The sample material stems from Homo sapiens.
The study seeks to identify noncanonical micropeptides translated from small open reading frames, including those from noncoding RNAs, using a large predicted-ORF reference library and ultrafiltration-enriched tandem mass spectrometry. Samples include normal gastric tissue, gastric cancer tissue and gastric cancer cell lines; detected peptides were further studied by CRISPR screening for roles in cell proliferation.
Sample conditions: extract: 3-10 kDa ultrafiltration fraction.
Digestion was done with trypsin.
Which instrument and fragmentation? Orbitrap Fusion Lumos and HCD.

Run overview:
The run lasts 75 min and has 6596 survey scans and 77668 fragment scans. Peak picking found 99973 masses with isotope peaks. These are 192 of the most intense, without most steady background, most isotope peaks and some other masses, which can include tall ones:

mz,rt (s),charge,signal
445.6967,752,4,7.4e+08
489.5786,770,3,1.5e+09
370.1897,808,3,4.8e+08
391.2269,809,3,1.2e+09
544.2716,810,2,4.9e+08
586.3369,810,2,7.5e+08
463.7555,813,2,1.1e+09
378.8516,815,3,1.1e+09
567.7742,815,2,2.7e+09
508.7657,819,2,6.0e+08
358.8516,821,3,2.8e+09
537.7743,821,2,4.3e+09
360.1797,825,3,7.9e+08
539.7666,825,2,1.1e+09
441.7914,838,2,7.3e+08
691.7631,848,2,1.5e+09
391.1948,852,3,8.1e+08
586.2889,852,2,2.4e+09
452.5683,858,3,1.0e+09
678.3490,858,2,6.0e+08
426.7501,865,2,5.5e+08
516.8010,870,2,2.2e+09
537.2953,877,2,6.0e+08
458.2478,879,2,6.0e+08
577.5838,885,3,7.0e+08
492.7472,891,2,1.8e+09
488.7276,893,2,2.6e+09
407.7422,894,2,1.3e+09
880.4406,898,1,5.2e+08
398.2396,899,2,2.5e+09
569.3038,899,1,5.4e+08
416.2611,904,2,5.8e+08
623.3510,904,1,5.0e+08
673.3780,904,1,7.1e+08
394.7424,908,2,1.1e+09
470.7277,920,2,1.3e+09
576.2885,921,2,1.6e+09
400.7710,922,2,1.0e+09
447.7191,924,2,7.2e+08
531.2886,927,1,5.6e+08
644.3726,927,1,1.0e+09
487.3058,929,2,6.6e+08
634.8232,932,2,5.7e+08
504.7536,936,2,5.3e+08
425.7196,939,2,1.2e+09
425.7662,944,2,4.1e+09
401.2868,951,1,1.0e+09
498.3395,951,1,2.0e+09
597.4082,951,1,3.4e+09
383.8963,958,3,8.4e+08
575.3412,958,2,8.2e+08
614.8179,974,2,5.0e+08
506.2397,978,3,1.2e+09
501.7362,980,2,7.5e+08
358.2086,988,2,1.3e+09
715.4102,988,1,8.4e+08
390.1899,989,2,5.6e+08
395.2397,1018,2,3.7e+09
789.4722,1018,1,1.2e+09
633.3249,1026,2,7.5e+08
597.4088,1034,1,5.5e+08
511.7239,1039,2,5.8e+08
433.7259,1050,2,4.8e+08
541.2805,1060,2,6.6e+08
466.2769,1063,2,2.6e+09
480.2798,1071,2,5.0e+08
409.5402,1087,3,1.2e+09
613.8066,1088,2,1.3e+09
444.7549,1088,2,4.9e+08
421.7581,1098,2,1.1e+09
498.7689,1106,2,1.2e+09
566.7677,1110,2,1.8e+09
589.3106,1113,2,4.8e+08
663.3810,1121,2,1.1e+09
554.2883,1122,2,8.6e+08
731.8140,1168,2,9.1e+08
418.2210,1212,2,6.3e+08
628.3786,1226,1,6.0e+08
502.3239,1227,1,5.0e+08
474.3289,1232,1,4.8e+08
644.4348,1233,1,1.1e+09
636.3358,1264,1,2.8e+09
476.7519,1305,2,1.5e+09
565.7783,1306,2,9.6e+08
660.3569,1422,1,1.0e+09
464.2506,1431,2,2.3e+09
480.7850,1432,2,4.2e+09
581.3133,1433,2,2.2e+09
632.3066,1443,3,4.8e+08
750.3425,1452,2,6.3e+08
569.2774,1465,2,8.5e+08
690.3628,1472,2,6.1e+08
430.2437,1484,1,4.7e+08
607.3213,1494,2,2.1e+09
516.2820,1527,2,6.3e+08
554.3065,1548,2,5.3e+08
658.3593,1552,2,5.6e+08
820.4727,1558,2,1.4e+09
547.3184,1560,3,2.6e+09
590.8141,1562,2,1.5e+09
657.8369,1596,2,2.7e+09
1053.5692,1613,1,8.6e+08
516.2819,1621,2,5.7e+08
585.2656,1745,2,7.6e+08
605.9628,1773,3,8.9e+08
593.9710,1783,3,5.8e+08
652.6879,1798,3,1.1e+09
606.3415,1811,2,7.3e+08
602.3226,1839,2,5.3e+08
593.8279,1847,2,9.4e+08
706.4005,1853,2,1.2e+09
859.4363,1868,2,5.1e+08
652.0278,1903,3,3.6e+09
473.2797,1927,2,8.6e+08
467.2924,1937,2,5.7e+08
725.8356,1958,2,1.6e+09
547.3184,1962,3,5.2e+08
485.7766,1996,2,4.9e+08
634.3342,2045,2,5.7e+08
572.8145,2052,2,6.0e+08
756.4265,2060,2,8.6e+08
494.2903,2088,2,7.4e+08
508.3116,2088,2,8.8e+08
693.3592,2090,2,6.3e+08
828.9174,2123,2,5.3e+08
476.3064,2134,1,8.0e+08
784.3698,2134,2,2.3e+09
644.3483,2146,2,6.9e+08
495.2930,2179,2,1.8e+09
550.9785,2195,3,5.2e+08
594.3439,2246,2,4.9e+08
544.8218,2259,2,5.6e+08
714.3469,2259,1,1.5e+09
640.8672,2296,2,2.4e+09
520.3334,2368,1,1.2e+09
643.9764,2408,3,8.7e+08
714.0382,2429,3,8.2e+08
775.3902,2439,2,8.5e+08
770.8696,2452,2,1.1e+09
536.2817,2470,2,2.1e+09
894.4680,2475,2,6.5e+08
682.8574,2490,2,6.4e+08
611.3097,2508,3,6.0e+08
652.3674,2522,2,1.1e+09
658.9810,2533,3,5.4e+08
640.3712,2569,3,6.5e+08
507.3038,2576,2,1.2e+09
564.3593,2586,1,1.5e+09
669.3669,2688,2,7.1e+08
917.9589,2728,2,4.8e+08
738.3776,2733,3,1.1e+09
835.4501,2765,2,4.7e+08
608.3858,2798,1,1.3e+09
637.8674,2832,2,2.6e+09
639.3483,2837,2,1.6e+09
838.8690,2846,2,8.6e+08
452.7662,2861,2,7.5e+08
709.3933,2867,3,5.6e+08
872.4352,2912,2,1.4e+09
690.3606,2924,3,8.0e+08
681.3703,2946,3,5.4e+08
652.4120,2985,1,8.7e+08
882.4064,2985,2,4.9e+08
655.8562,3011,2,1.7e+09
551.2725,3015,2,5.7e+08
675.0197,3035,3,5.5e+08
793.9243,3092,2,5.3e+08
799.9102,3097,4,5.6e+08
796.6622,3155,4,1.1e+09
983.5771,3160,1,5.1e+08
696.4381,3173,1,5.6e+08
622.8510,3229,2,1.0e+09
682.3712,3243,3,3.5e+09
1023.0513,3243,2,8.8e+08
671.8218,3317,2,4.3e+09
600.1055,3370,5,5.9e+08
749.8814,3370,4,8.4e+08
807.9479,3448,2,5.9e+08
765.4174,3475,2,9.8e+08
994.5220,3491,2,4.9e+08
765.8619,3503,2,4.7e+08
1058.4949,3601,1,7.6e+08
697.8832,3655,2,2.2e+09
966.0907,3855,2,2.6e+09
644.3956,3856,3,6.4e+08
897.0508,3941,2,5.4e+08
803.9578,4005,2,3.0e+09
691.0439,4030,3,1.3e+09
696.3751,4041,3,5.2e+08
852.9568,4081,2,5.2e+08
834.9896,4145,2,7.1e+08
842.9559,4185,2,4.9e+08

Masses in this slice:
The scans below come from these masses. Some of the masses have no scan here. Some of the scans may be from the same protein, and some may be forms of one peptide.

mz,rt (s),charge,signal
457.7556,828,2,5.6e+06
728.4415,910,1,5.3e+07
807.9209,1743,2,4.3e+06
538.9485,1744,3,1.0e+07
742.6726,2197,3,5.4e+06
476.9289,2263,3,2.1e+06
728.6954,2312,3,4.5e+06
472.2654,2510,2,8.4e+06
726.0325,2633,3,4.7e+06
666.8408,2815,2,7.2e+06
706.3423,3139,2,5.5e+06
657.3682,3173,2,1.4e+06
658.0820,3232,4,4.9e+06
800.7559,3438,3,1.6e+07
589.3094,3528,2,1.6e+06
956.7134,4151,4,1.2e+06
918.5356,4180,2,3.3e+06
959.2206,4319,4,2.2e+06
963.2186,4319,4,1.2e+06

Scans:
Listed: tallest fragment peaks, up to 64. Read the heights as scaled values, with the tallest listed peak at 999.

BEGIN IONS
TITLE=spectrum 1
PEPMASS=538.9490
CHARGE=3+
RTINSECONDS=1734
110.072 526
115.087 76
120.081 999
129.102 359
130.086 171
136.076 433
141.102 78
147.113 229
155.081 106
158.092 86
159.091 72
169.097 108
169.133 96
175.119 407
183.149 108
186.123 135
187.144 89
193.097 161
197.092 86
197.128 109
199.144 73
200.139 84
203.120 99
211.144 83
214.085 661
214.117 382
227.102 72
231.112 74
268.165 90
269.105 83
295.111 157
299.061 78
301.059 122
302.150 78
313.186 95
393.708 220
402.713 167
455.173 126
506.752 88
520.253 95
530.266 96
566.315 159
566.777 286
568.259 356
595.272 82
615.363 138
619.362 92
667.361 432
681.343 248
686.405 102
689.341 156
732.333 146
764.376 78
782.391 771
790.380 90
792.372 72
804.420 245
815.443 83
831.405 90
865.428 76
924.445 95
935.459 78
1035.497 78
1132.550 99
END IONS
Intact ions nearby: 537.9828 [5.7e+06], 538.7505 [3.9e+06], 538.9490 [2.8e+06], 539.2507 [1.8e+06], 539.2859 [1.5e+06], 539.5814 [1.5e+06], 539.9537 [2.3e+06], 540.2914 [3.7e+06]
Putative peptide: VNVVAPGFVHTDMTK 99%
Protein: 3-oxoacyl-[acyl-carrier-protein] reductase (CBR4, Q8N4T8)
Fragment matches:
immonium F 120.081
immonium H 110.072
b2 214.117
y1-H2O 129.102
y10++ 566.777
y1 147.113
y1-NH3 130.086
y6 732.333
a2 186.123
y10 1132.550
b3 313.186
b7-H2O 619.362
internal VAP 268.165
y7 831.405
b2-NH3 197.092
y5 595.272
y9 1035.497
internal PGF 302.150

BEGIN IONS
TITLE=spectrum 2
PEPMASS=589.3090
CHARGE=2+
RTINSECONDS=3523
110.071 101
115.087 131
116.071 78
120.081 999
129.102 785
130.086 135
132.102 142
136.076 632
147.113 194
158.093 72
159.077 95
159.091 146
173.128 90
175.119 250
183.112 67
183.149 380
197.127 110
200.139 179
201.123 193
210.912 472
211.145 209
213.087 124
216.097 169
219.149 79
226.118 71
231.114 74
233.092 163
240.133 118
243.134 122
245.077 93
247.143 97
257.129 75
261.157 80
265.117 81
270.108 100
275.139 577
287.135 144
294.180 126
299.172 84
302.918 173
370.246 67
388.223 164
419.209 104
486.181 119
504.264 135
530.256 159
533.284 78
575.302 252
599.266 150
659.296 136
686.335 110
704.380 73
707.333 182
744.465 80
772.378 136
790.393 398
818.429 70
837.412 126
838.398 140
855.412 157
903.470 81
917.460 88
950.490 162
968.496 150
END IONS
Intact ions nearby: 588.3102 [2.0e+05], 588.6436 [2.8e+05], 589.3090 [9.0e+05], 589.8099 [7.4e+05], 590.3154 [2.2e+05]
Putative peptide: (+27.99)-FVLSQAKDEL 85%
Protein: Thioredoxin domain-containing protein 5 (TXNDC5, Q8NBS9)
Fragment matches:
immonium F 120.081
b2 275.139
y7 790.393
y5 575.302
b3 388.223
internal SQA 287.135
y1 132.102
y7-H2O 772.378
y4 504.264
y2-H2O 243.134
y6-NH3 686.335
a2 247.143
b8 917.460
y8 903.470
b2-H2O 257.129

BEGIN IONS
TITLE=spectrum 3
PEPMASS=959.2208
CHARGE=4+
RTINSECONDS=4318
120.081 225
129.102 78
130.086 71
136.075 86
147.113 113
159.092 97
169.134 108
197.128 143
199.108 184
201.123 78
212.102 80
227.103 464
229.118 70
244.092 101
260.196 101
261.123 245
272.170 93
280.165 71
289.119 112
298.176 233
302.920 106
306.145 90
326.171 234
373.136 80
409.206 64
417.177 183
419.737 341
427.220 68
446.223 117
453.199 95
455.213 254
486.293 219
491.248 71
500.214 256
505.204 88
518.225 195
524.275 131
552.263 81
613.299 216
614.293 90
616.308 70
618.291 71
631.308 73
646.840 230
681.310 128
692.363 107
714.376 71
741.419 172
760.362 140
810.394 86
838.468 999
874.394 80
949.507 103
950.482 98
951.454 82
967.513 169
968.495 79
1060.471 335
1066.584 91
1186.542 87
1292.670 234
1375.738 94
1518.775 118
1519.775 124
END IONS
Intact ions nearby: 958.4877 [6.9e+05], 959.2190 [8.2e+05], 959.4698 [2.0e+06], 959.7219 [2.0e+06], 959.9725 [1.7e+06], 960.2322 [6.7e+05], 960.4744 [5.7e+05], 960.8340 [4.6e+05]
Putative peptide: (+26.02)-DFQTLENWMLQTLNEEPVTPEPEVEPPSAPELK 90%
Protein: Thioredoxin domain-containing protein 5 (TXNDC5, Q8NBS9)
Fragment matches:
y8 838.468
internal EP 227.103
y8++ 419.737
b8 1060.471
b4-H2O 500.214
internal EEPV 455.213
a2 261.123
internal EPV 326.171
y12 1292.670
internal PVT 298.176
y12++ 646.840
immonium F 120.081
y4 486.293
b5-H2O 613.299
b4 518.225
internal TP 199.108
b3 417.177
y7 741.419
y9 967.513
internal PV 197.128
b6 760.362
internal PVTPE 524.275
internal PEPEVE 681.310
y14 13C 1519.775
y14 1518.775
y1 147.113
b2 289.119
internal PV-CO 169.134
y9-H2O 949.507
y2 260.196
internal EN 244.092
y9-NH3 950.482
immonium W 159.092
internal PEPE 453.199
y10 1066.584
internal PEPEV 552.263
internal NEE 373.136
b7 874.394
internal VT 201.123
y1-H2O 129.102
b5 631.308
y1-NH3 130.086
internal PVT-H2O 280.165
internal EV 229.118
internal EPVT 427.220

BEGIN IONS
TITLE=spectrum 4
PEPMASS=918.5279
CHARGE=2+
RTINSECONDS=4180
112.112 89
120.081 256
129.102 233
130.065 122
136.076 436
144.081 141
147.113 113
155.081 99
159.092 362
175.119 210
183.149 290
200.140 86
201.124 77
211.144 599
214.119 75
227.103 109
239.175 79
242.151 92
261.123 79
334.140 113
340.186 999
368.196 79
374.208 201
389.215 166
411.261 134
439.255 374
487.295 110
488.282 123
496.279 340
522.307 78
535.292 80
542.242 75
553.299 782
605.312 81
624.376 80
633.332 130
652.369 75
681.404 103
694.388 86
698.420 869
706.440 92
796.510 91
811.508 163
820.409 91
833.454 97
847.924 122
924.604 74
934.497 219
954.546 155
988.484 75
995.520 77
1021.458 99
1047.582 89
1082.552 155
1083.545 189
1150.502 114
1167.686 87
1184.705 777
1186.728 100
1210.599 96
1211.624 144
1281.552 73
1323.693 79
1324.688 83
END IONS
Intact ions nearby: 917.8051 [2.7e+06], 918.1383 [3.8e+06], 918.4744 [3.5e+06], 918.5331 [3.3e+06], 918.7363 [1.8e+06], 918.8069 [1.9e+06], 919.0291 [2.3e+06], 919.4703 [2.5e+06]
Putative peptide: (+26.02)-IAEVGGVPYLLPLVNQK 90%
Protein: Ester hydrolase C11orf54 (C11orf54, Q9H0W9)
Fragment matches:
b3 340.186
y6 698.420
b6 553.299
y10 1184.705
b2 211.144
immonium Y 136.076
b4 439.255
b5 496.279
a2 183.149
y1-H2O 129.102
internal PYL 374.208
y3 389.215
y7 811.508
a4 411.261
y4 488.282
y1 147.113
internal PYLL 487.295
a1 112.112
y10-NH3 1167.686
b6-H2O 535.292
a7 624.376
internal PY 261.123
b7 652.369
internal VN 214.119

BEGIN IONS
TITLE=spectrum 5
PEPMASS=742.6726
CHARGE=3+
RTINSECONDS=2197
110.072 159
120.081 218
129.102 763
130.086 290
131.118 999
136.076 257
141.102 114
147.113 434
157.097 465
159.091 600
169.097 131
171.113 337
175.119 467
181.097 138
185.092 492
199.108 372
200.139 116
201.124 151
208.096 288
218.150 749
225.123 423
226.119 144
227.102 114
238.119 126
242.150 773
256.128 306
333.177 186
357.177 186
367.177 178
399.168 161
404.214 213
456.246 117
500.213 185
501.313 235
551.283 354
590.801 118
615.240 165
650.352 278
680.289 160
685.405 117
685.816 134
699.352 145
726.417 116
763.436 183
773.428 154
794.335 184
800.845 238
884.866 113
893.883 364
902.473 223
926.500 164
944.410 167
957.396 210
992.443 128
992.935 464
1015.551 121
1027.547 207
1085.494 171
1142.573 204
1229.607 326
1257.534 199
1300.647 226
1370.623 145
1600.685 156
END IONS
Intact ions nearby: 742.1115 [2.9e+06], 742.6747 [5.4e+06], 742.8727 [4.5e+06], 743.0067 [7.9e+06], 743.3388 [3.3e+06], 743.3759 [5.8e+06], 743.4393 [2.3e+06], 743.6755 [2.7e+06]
Putative peptide: LQPTWN(+0.98)DLGDKYNSMEDAK 98%
Protein: Thioredoxin domain-containing protein 5 (TXNDC5, Q8NBS9)
Fragment matches:
b2 242.150
y1-H2O 129.102
y2 218.150
immonium W 159.091
y17++ 992.935
y1 147.113
b2-NH3 225.123
y15++ 893.883
y1-NH3 130.086
immonium Y 136.076
y14++ 800.845
y8 957.396
y11 1257.534
y3 333.177
internal PTWN(+0.98) 500.213
y7 794.335
y9 1085.494
y16++ 944.410
internal PTWN(+0.98)D 615.240
y6 680.289
y14 1600.685
y2-NH3 201.124
y12 1370.623
y12++ 685.816
y2-H2O 200.139

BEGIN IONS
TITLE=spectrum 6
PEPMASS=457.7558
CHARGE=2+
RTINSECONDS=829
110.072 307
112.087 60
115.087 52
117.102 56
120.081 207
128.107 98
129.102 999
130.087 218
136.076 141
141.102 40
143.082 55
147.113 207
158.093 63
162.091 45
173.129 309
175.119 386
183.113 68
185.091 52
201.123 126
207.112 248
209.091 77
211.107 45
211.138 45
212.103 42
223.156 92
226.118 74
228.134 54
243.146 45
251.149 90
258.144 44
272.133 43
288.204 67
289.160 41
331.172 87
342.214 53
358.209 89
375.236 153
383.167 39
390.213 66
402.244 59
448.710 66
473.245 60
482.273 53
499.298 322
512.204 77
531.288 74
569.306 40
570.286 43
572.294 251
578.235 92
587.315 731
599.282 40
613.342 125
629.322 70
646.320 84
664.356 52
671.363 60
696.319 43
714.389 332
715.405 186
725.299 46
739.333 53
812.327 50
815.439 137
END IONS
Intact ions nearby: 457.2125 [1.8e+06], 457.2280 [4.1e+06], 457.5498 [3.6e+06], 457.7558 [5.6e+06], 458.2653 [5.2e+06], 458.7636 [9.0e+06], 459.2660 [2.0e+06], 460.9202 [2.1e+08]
Putative peptide: VTTNPNLR 99%
Protein: Cyclic GMP-AMP phosphodiesterase SMPDL3A (SMPDL3A, Q92484)
Fragment matches:
y1 175.119
y6 714.389
y4 499.298
a2 173.129
y7 815.439
b2 201.123
y5 613.342
b2-H2O 183.113
y2 288.204
y1-NH3 158.093
immonium R-NH3 112.087
y3 402.244
y4-NH3 482.273

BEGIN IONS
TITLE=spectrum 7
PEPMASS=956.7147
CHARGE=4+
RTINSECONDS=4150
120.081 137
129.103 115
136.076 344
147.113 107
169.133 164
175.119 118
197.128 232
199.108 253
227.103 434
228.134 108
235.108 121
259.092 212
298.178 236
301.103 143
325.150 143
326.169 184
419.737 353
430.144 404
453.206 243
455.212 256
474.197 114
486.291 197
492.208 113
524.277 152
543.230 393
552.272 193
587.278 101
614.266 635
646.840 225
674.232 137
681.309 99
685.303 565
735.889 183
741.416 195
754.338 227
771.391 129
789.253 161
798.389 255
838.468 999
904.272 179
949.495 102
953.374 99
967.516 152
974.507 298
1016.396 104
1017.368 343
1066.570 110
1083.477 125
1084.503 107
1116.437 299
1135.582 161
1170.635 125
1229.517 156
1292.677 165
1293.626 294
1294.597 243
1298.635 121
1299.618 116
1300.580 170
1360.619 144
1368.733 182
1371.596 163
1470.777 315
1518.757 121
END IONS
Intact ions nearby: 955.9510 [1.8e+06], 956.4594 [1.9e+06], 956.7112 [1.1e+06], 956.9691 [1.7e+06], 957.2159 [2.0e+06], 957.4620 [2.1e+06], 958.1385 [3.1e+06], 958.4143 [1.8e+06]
Against scan 3, this peptide measures about 10.02 Da lighter. The peaks in common include scan 3's y7, y8, y8++, y9, y10, y12, y12++ and y14.
Putative peptide: DFQTLENWM(+15.99)LQTLNEEPVTPEPEVEPPSAPELK 90%
Protein: Thioredoxin domain-containing protein 5 (TXNDC5, Q8NBS9)
Fragment matches:
y8 838.468
y8++ 419.737
internal EEPV 455.212
b10 1294.597
internal PVT 298.178
y12++ 646.840
y4 486.291
y7 741.416
internal EPV 326.169
y12 1292.677
y9 967.516
immonium F 120.081
a2 235.108
y14 1518.757
y1-H2O 129.103
b4-H2O 474.197
b4 492.208
y10 1066.570
y1 147.113
y9-H2O 949.495
b5-H2O 587.278
internal PEPEVE 681.309

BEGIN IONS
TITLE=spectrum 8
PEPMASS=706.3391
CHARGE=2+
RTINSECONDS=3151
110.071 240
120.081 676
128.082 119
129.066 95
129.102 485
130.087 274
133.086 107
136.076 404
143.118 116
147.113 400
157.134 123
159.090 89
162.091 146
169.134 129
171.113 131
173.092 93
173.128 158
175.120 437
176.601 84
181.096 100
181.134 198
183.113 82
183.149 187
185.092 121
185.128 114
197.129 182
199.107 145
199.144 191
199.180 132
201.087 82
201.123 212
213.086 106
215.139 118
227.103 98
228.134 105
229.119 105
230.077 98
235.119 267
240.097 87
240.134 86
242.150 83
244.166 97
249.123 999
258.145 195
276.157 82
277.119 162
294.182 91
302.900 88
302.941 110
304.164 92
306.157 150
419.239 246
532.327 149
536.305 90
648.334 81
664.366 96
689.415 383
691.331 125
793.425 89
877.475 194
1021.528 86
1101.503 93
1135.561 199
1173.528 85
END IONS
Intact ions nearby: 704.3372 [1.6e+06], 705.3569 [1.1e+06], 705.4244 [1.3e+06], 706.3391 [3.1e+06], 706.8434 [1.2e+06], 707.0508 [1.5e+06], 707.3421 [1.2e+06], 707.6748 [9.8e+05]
Putative peptide: (+26.02)-SYNDELQFLEK 70%
Protein: RNA-splicing ligase RtcB homolog (RTCB, Q9Y3I0), if the peptide is right
Fragment matches:
a2 249.123
immonium F 120.081
y1-H2O 129.102
immonium Y 136.076
y1 147.113
y1-NH3 130.087
y9 1135.561
y2-H2O 258.145
b2 277.119
y5 664.366
y4 536.305
y8 1021.528
y2 276.157

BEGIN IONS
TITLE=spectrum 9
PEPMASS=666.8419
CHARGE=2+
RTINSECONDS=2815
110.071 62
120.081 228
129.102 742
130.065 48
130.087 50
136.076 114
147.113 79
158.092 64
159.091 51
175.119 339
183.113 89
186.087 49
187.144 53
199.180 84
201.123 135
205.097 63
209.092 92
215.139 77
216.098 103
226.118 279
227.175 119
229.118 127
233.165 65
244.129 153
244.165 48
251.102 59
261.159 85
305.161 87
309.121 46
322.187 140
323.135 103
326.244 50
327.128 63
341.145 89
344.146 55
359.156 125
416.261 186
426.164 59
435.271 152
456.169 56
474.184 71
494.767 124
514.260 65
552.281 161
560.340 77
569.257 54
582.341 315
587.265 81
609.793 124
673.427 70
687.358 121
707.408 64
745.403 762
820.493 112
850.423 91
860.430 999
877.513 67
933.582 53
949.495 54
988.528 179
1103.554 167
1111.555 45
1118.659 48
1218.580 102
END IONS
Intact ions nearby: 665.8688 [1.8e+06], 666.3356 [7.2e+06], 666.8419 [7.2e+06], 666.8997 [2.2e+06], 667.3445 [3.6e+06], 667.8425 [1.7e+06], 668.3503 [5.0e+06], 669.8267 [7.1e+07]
Putative peptide: (+26.02)-DGQEGITAFLQK 30%
Protein: Enoyl-CoA hydratase domain-containing protein 3, mitochondrial (ECHDC3, Q96DC8), if the peptide is right
Fragment matches:
y1-H2O 129.102
immonium F 120.081
y7 820.493
y1 147.113
y8 877.513
y6 707.408
b3 327.128
b4 456.169
y1-NH3 130.087
b3-H2O 309.121

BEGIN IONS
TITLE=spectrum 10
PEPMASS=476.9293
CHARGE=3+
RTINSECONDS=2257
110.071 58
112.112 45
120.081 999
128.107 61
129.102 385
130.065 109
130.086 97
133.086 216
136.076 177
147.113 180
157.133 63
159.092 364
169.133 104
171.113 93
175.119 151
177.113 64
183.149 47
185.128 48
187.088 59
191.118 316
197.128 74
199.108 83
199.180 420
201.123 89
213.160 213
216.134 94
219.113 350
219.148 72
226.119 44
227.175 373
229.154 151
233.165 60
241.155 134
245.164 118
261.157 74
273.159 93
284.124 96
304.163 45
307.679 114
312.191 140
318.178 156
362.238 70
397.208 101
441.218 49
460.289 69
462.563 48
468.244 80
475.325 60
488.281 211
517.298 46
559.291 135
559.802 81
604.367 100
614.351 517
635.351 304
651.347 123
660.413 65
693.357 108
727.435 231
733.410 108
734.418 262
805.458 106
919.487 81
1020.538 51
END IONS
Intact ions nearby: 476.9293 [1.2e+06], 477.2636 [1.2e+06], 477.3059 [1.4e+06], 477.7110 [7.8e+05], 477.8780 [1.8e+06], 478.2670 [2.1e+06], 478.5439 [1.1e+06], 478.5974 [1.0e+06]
Putative peptide: (+26.02)-TLAPTWEELSKK 65%
Protein: Thioredoxin domain-containing protein 5 (TXNDC5, Q8NBS9), if the peptide is right
Fragment matches:
y1-H2O 129.102
immonium W 159.092
a2 213.160
y1 147.113
b3 312.191
y9++ 559.291
b2 241.155
y6 733.410
y5 604.367
y1-NH3 130.086
y7 919.487
y3 362.238
y4 475.325
y8 1020.538

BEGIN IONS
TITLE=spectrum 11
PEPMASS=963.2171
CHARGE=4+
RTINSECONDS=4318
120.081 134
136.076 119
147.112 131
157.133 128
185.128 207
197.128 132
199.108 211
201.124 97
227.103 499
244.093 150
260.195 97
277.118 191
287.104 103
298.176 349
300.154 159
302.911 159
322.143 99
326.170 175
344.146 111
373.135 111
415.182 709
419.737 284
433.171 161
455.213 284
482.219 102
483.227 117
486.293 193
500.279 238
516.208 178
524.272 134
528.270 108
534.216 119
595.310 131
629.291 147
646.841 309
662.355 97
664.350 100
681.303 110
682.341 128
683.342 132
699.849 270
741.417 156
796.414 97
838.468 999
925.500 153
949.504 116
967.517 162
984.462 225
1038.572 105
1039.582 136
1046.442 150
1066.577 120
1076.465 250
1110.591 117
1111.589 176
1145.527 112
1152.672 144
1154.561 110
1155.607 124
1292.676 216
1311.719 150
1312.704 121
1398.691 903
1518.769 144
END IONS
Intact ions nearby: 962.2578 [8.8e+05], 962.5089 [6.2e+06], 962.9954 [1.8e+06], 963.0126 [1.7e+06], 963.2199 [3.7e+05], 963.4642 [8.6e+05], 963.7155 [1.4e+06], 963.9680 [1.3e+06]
Putative peptide: (+42.01)-DFQTLENWMLQTLNEEPVTPEPEVEPPSAPELK 35%
Protein: Thioredoxin domain-containing protein 5 (TXNDC5, Q8NBS9), if the peptide is right
Fragment matches:
y8 838.468
internal PVT 298.176
y12++ 646.841
y8++ 419.737
internal EEPV 455.213
b8 1076.465
y12 1292.676
y4 486.293
a2 277.118
b4-H2O 516.208
internal EPV 326.170
y9 967.517
b3 433.171
y7 741.417
b5-H2O 629.291
y14 1518.769
immonium F 120.081
internal PVTPE 524.272
internal PSAPEL 595.310
y1 147.112
y10 1066.577
b4 534.216
y9-H2O 949.504
internal NEE 373.135
b2-H2O 287.104
y2 260.195

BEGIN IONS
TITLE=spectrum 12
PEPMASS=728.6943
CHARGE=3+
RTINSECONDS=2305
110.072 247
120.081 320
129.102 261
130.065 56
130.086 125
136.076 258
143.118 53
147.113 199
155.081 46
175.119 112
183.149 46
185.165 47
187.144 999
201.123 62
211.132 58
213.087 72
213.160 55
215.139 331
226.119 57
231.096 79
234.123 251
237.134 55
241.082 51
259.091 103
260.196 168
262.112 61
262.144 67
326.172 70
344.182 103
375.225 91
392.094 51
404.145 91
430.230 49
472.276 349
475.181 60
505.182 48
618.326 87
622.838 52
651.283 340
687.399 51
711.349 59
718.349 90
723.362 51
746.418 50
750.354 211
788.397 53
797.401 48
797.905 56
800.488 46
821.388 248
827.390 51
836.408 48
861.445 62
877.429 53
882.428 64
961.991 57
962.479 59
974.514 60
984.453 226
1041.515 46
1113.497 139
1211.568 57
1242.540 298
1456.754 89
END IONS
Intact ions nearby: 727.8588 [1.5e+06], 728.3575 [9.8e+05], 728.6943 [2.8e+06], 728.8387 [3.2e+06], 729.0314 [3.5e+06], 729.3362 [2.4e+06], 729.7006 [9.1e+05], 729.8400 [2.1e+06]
Putative peptide: NFTEVHPDYGSHIQALLDK 90%
Protein: Catalase (CAT, P04040)
Fragment matches:
immonium F 120.081
y1-H2O 129.102
immonium Y 136.076
a2 234.123
immonium H 110.072
y1 147.113
y1-NH3 130.086
y3 375.225
y13 1456.754
y2 262.144
b4-NH3 475.181
b17++ 961.991
y14++ 13C 797.905
y14-H2O++ 788.397
y11++ 622.838
y6 687.399
y14++ 797.401
y7 800.488

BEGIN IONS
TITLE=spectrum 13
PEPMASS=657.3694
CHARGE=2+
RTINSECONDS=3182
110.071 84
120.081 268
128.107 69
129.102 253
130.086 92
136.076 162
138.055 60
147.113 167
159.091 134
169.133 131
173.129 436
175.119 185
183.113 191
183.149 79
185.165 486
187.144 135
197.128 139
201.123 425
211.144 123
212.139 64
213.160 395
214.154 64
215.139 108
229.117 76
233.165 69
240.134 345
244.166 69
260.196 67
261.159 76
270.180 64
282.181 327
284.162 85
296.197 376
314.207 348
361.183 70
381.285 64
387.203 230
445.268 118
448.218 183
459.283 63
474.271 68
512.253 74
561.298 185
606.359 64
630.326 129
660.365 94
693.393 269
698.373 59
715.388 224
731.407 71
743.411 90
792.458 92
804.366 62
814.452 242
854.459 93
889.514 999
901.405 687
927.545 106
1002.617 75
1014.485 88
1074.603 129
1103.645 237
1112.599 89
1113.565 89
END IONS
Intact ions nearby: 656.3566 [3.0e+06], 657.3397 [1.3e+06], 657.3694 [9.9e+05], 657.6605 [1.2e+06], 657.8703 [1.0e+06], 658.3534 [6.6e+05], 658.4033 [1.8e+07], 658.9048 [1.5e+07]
Putative peptide: (+26.02)-VNFLVNAAGINR 35%
Protein: 3-oxoacyl-[acyl-carrier-protein] reductase (CBR4, Q8N4T8), if the peptide is right
Fragment matches:
b2 240.134
immonium F 120.081
y8 814.452
b3 387.203
y7 715.388
y1 175.119
y10 1074.603
y9 927.545
a2 212.139

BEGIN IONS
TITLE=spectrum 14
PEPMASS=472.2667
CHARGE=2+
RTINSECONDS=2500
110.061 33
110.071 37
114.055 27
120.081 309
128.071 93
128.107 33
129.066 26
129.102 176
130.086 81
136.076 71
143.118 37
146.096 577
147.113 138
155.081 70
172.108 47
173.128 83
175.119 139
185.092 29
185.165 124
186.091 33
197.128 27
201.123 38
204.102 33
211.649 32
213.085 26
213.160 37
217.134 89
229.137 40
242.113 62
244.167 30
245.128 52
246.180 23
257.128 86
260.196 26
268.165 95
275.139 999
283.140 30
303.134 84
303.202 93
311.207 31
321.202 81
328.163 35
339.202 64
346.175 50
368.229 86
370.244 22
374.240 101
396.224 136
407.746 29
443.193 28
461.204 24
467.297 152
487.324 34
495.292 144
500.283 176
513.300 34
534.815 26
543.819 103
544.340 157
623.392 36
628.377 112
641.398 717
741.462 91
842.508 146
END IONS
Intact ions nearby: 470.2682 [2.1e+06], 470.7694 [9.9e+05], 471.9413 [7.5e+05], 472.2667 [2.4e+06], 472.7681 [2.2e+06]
Putative peptide: (+26.02)-EFPGLAGVK 75%
Protein: Thioredoxin domain-containing protein 5 (TXNDC5, Q8NBS9), if the peptide is right
Fragment matches:
a2 275.139
y7 641.398
immonium F 120.081
y1-H2O 129.102
y6 544.340
internal PGLAGV 495.292
y1 147.113
internal PGLAG 396.224
y4 374.240
internal PGL 268.165
y3 303.202
a1 128.071
internal FP-CO 217.134
b2 303.134
y7++ 321.202
y1-NH3 130.086
internal PG 155.081
internal PGLA 339.202
internal FP 245.128
y5 487.324
y5++ 244.167
internal AG 129.066
y2 246.180

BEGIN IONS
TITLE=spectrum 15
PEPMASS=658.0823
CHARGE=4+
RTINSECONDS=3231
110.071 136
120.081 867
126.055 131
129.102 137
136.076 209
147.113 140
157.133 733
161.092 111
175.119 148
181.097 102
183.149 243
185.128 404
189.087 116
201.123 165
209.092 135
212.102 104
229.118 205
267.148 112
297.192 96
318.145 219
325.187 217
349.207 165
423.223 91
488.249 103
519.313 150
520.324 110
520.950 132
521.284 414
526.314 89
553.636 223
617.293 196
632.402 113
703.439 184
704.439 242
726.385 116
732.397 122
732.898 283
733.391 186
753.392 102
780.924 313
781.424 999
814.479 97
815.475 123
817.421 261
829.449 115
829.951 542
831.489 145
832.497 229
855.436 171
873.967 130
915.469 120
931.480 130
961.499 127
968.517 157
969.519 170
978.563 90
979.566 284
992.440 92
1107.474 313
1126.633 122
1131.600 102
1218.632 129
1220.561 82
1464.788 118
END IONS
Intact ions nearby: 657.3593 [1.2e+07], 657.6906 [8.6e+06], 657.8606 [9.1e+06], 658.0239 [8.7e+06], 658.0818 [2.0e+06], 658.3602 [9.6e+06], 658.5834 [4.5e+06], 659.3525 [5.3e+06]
Putative peptide: (+26.02)-QGLYELSASNFELHVAQGDHFIK 40%
Protein: Thioredoxin domain-containing protein 5 (TXNDC5, Q8NBS9), if the peptide is right
Fragment matches:
immonium F 120.081
b3 325.187
immonium Y 136.076
b5 617.293
y1 147.113
y1-H2O 129.102
immonium H 110.071
y8 915.469
b2 212.102
b4 488.249
a3 297.192
y4-H2O 526.314

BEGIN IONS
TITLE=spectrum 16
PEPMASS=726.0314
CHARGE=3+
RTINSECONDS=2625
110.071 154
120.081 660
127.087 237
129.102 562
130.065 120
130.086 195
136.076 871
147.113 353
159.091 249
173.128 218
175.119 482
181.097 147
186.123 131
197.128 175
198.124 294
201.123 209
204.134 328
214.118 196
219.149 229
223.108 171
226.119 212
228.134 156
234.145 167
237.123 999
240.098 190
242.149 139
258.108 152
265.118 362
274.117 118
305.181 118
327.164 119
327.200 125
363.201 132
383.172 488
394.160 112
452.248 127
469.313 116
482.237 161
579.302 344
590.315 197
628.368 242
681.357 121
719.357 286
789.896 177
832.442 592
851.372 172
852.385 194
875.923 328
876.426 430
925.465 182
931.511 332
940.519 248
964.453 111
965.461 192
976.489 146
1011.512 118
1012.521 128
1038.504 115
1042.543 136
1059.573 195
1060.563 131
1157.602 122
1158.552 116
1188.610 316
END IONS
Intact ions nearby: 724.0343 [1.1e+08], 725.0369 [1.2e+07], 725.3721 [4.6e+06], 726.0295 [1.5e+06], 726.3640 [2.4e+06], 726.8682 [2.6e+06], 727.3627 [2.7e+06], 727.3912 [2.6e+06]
Putative peptide: (+26.02)-QATVGDINTERPGMLDFTGK 85%
Protein: Acyl-CoA-binding protein (DBI, P07108)
Fragment matches:
immonium F 120.081
y1-H2O 129.102
y16++ 13C 876.426
y1 147.113
y2 204.134
y16++ 875.923
a2 198.124
a1 127.087
b2 226.119
y1-NH3 130.086
y9 965.461
y17++ 925.465
y14++ 789.896
y2-H2O 186.123
y4 452.248
b3 327.164
y3 305.181
y19++ 1011.512

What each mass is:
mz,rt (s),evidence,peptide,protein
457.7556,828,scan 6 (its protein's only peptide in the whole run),VTTNPNLR,SMPDL3A (rests on one peptide)
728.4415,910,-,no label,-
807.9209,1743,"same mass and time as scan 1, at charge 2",VNVVAPGFVHTDMTK,CBR4
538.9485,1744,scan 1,VNVVAPGFVHTDMTK,CBR4
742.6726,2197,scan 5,LQPTWN(+0.98)DLGDKYNSMEDAK,TXNDC5
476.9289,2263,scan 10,(+26.02)-TLAPTWEELSKK (uncertain),"TXNDC5, if the peptide is right"
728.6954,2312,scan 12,NFTEVHPDYGSHIQALLDK,CAT
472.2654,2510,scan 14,(+26.02)-EFPGLAGVK (uncertain),"TXNDC5, if the peptide is right"
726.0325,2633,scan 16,(+26.02)-QATVGDINTERPGMLDFTGK,DBI
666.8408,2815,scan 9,(+26.02)-DGQEGITAFLQK (only a guess),"ECHDC3, if the peptide is right"
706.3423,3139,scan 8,(+26.02)-SYNDELQFLEK (uncertain),"RTCB, if the peptide is right"
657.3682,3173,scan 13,(+26.02)-VNFLVNAAGINR (only a guess),"CBR4, if the peptide is right"
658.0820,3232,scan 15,(+26.02)-QGLYELSASNFELHVAQGDHFIK (only a guess),"TXNDC5, if the peptide is right"
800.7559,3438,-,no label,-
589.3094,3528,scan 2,(+27.99)-FVLSQAKDEL,TXNDC5
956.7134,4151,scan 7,DFQTLENWM(+15.99)LQTLNEEPVTPEPEVEPPSAPELK,TXNDC5
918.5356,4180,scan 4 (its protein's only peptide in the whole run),(+26.02)-IAEVGGVPYLLPLVNQK,C11orf54 (rests on one peptide)
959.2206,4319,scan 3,(+26.02)-DFQTLENWMLQTLNEEPVTPEPEVEPPSAPELK,TXNDC5
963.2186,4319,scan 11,(+42.01)-DFQTLENWMLQTLNEEPVTPEPEVEPPSAPELK (only a guess),"TXNDC5, if the peptide is right"

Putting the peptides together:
- Scans 2, 3, 5 and 7: 3 peptides of Thioredoxin domain-containing protein 5 (TXNDC5, Q8NBS9). These scans cover residues 95-113, 156-188 and 423-432 of its 432 residues. Scans 10, 11, 14 and 15 may belong here too.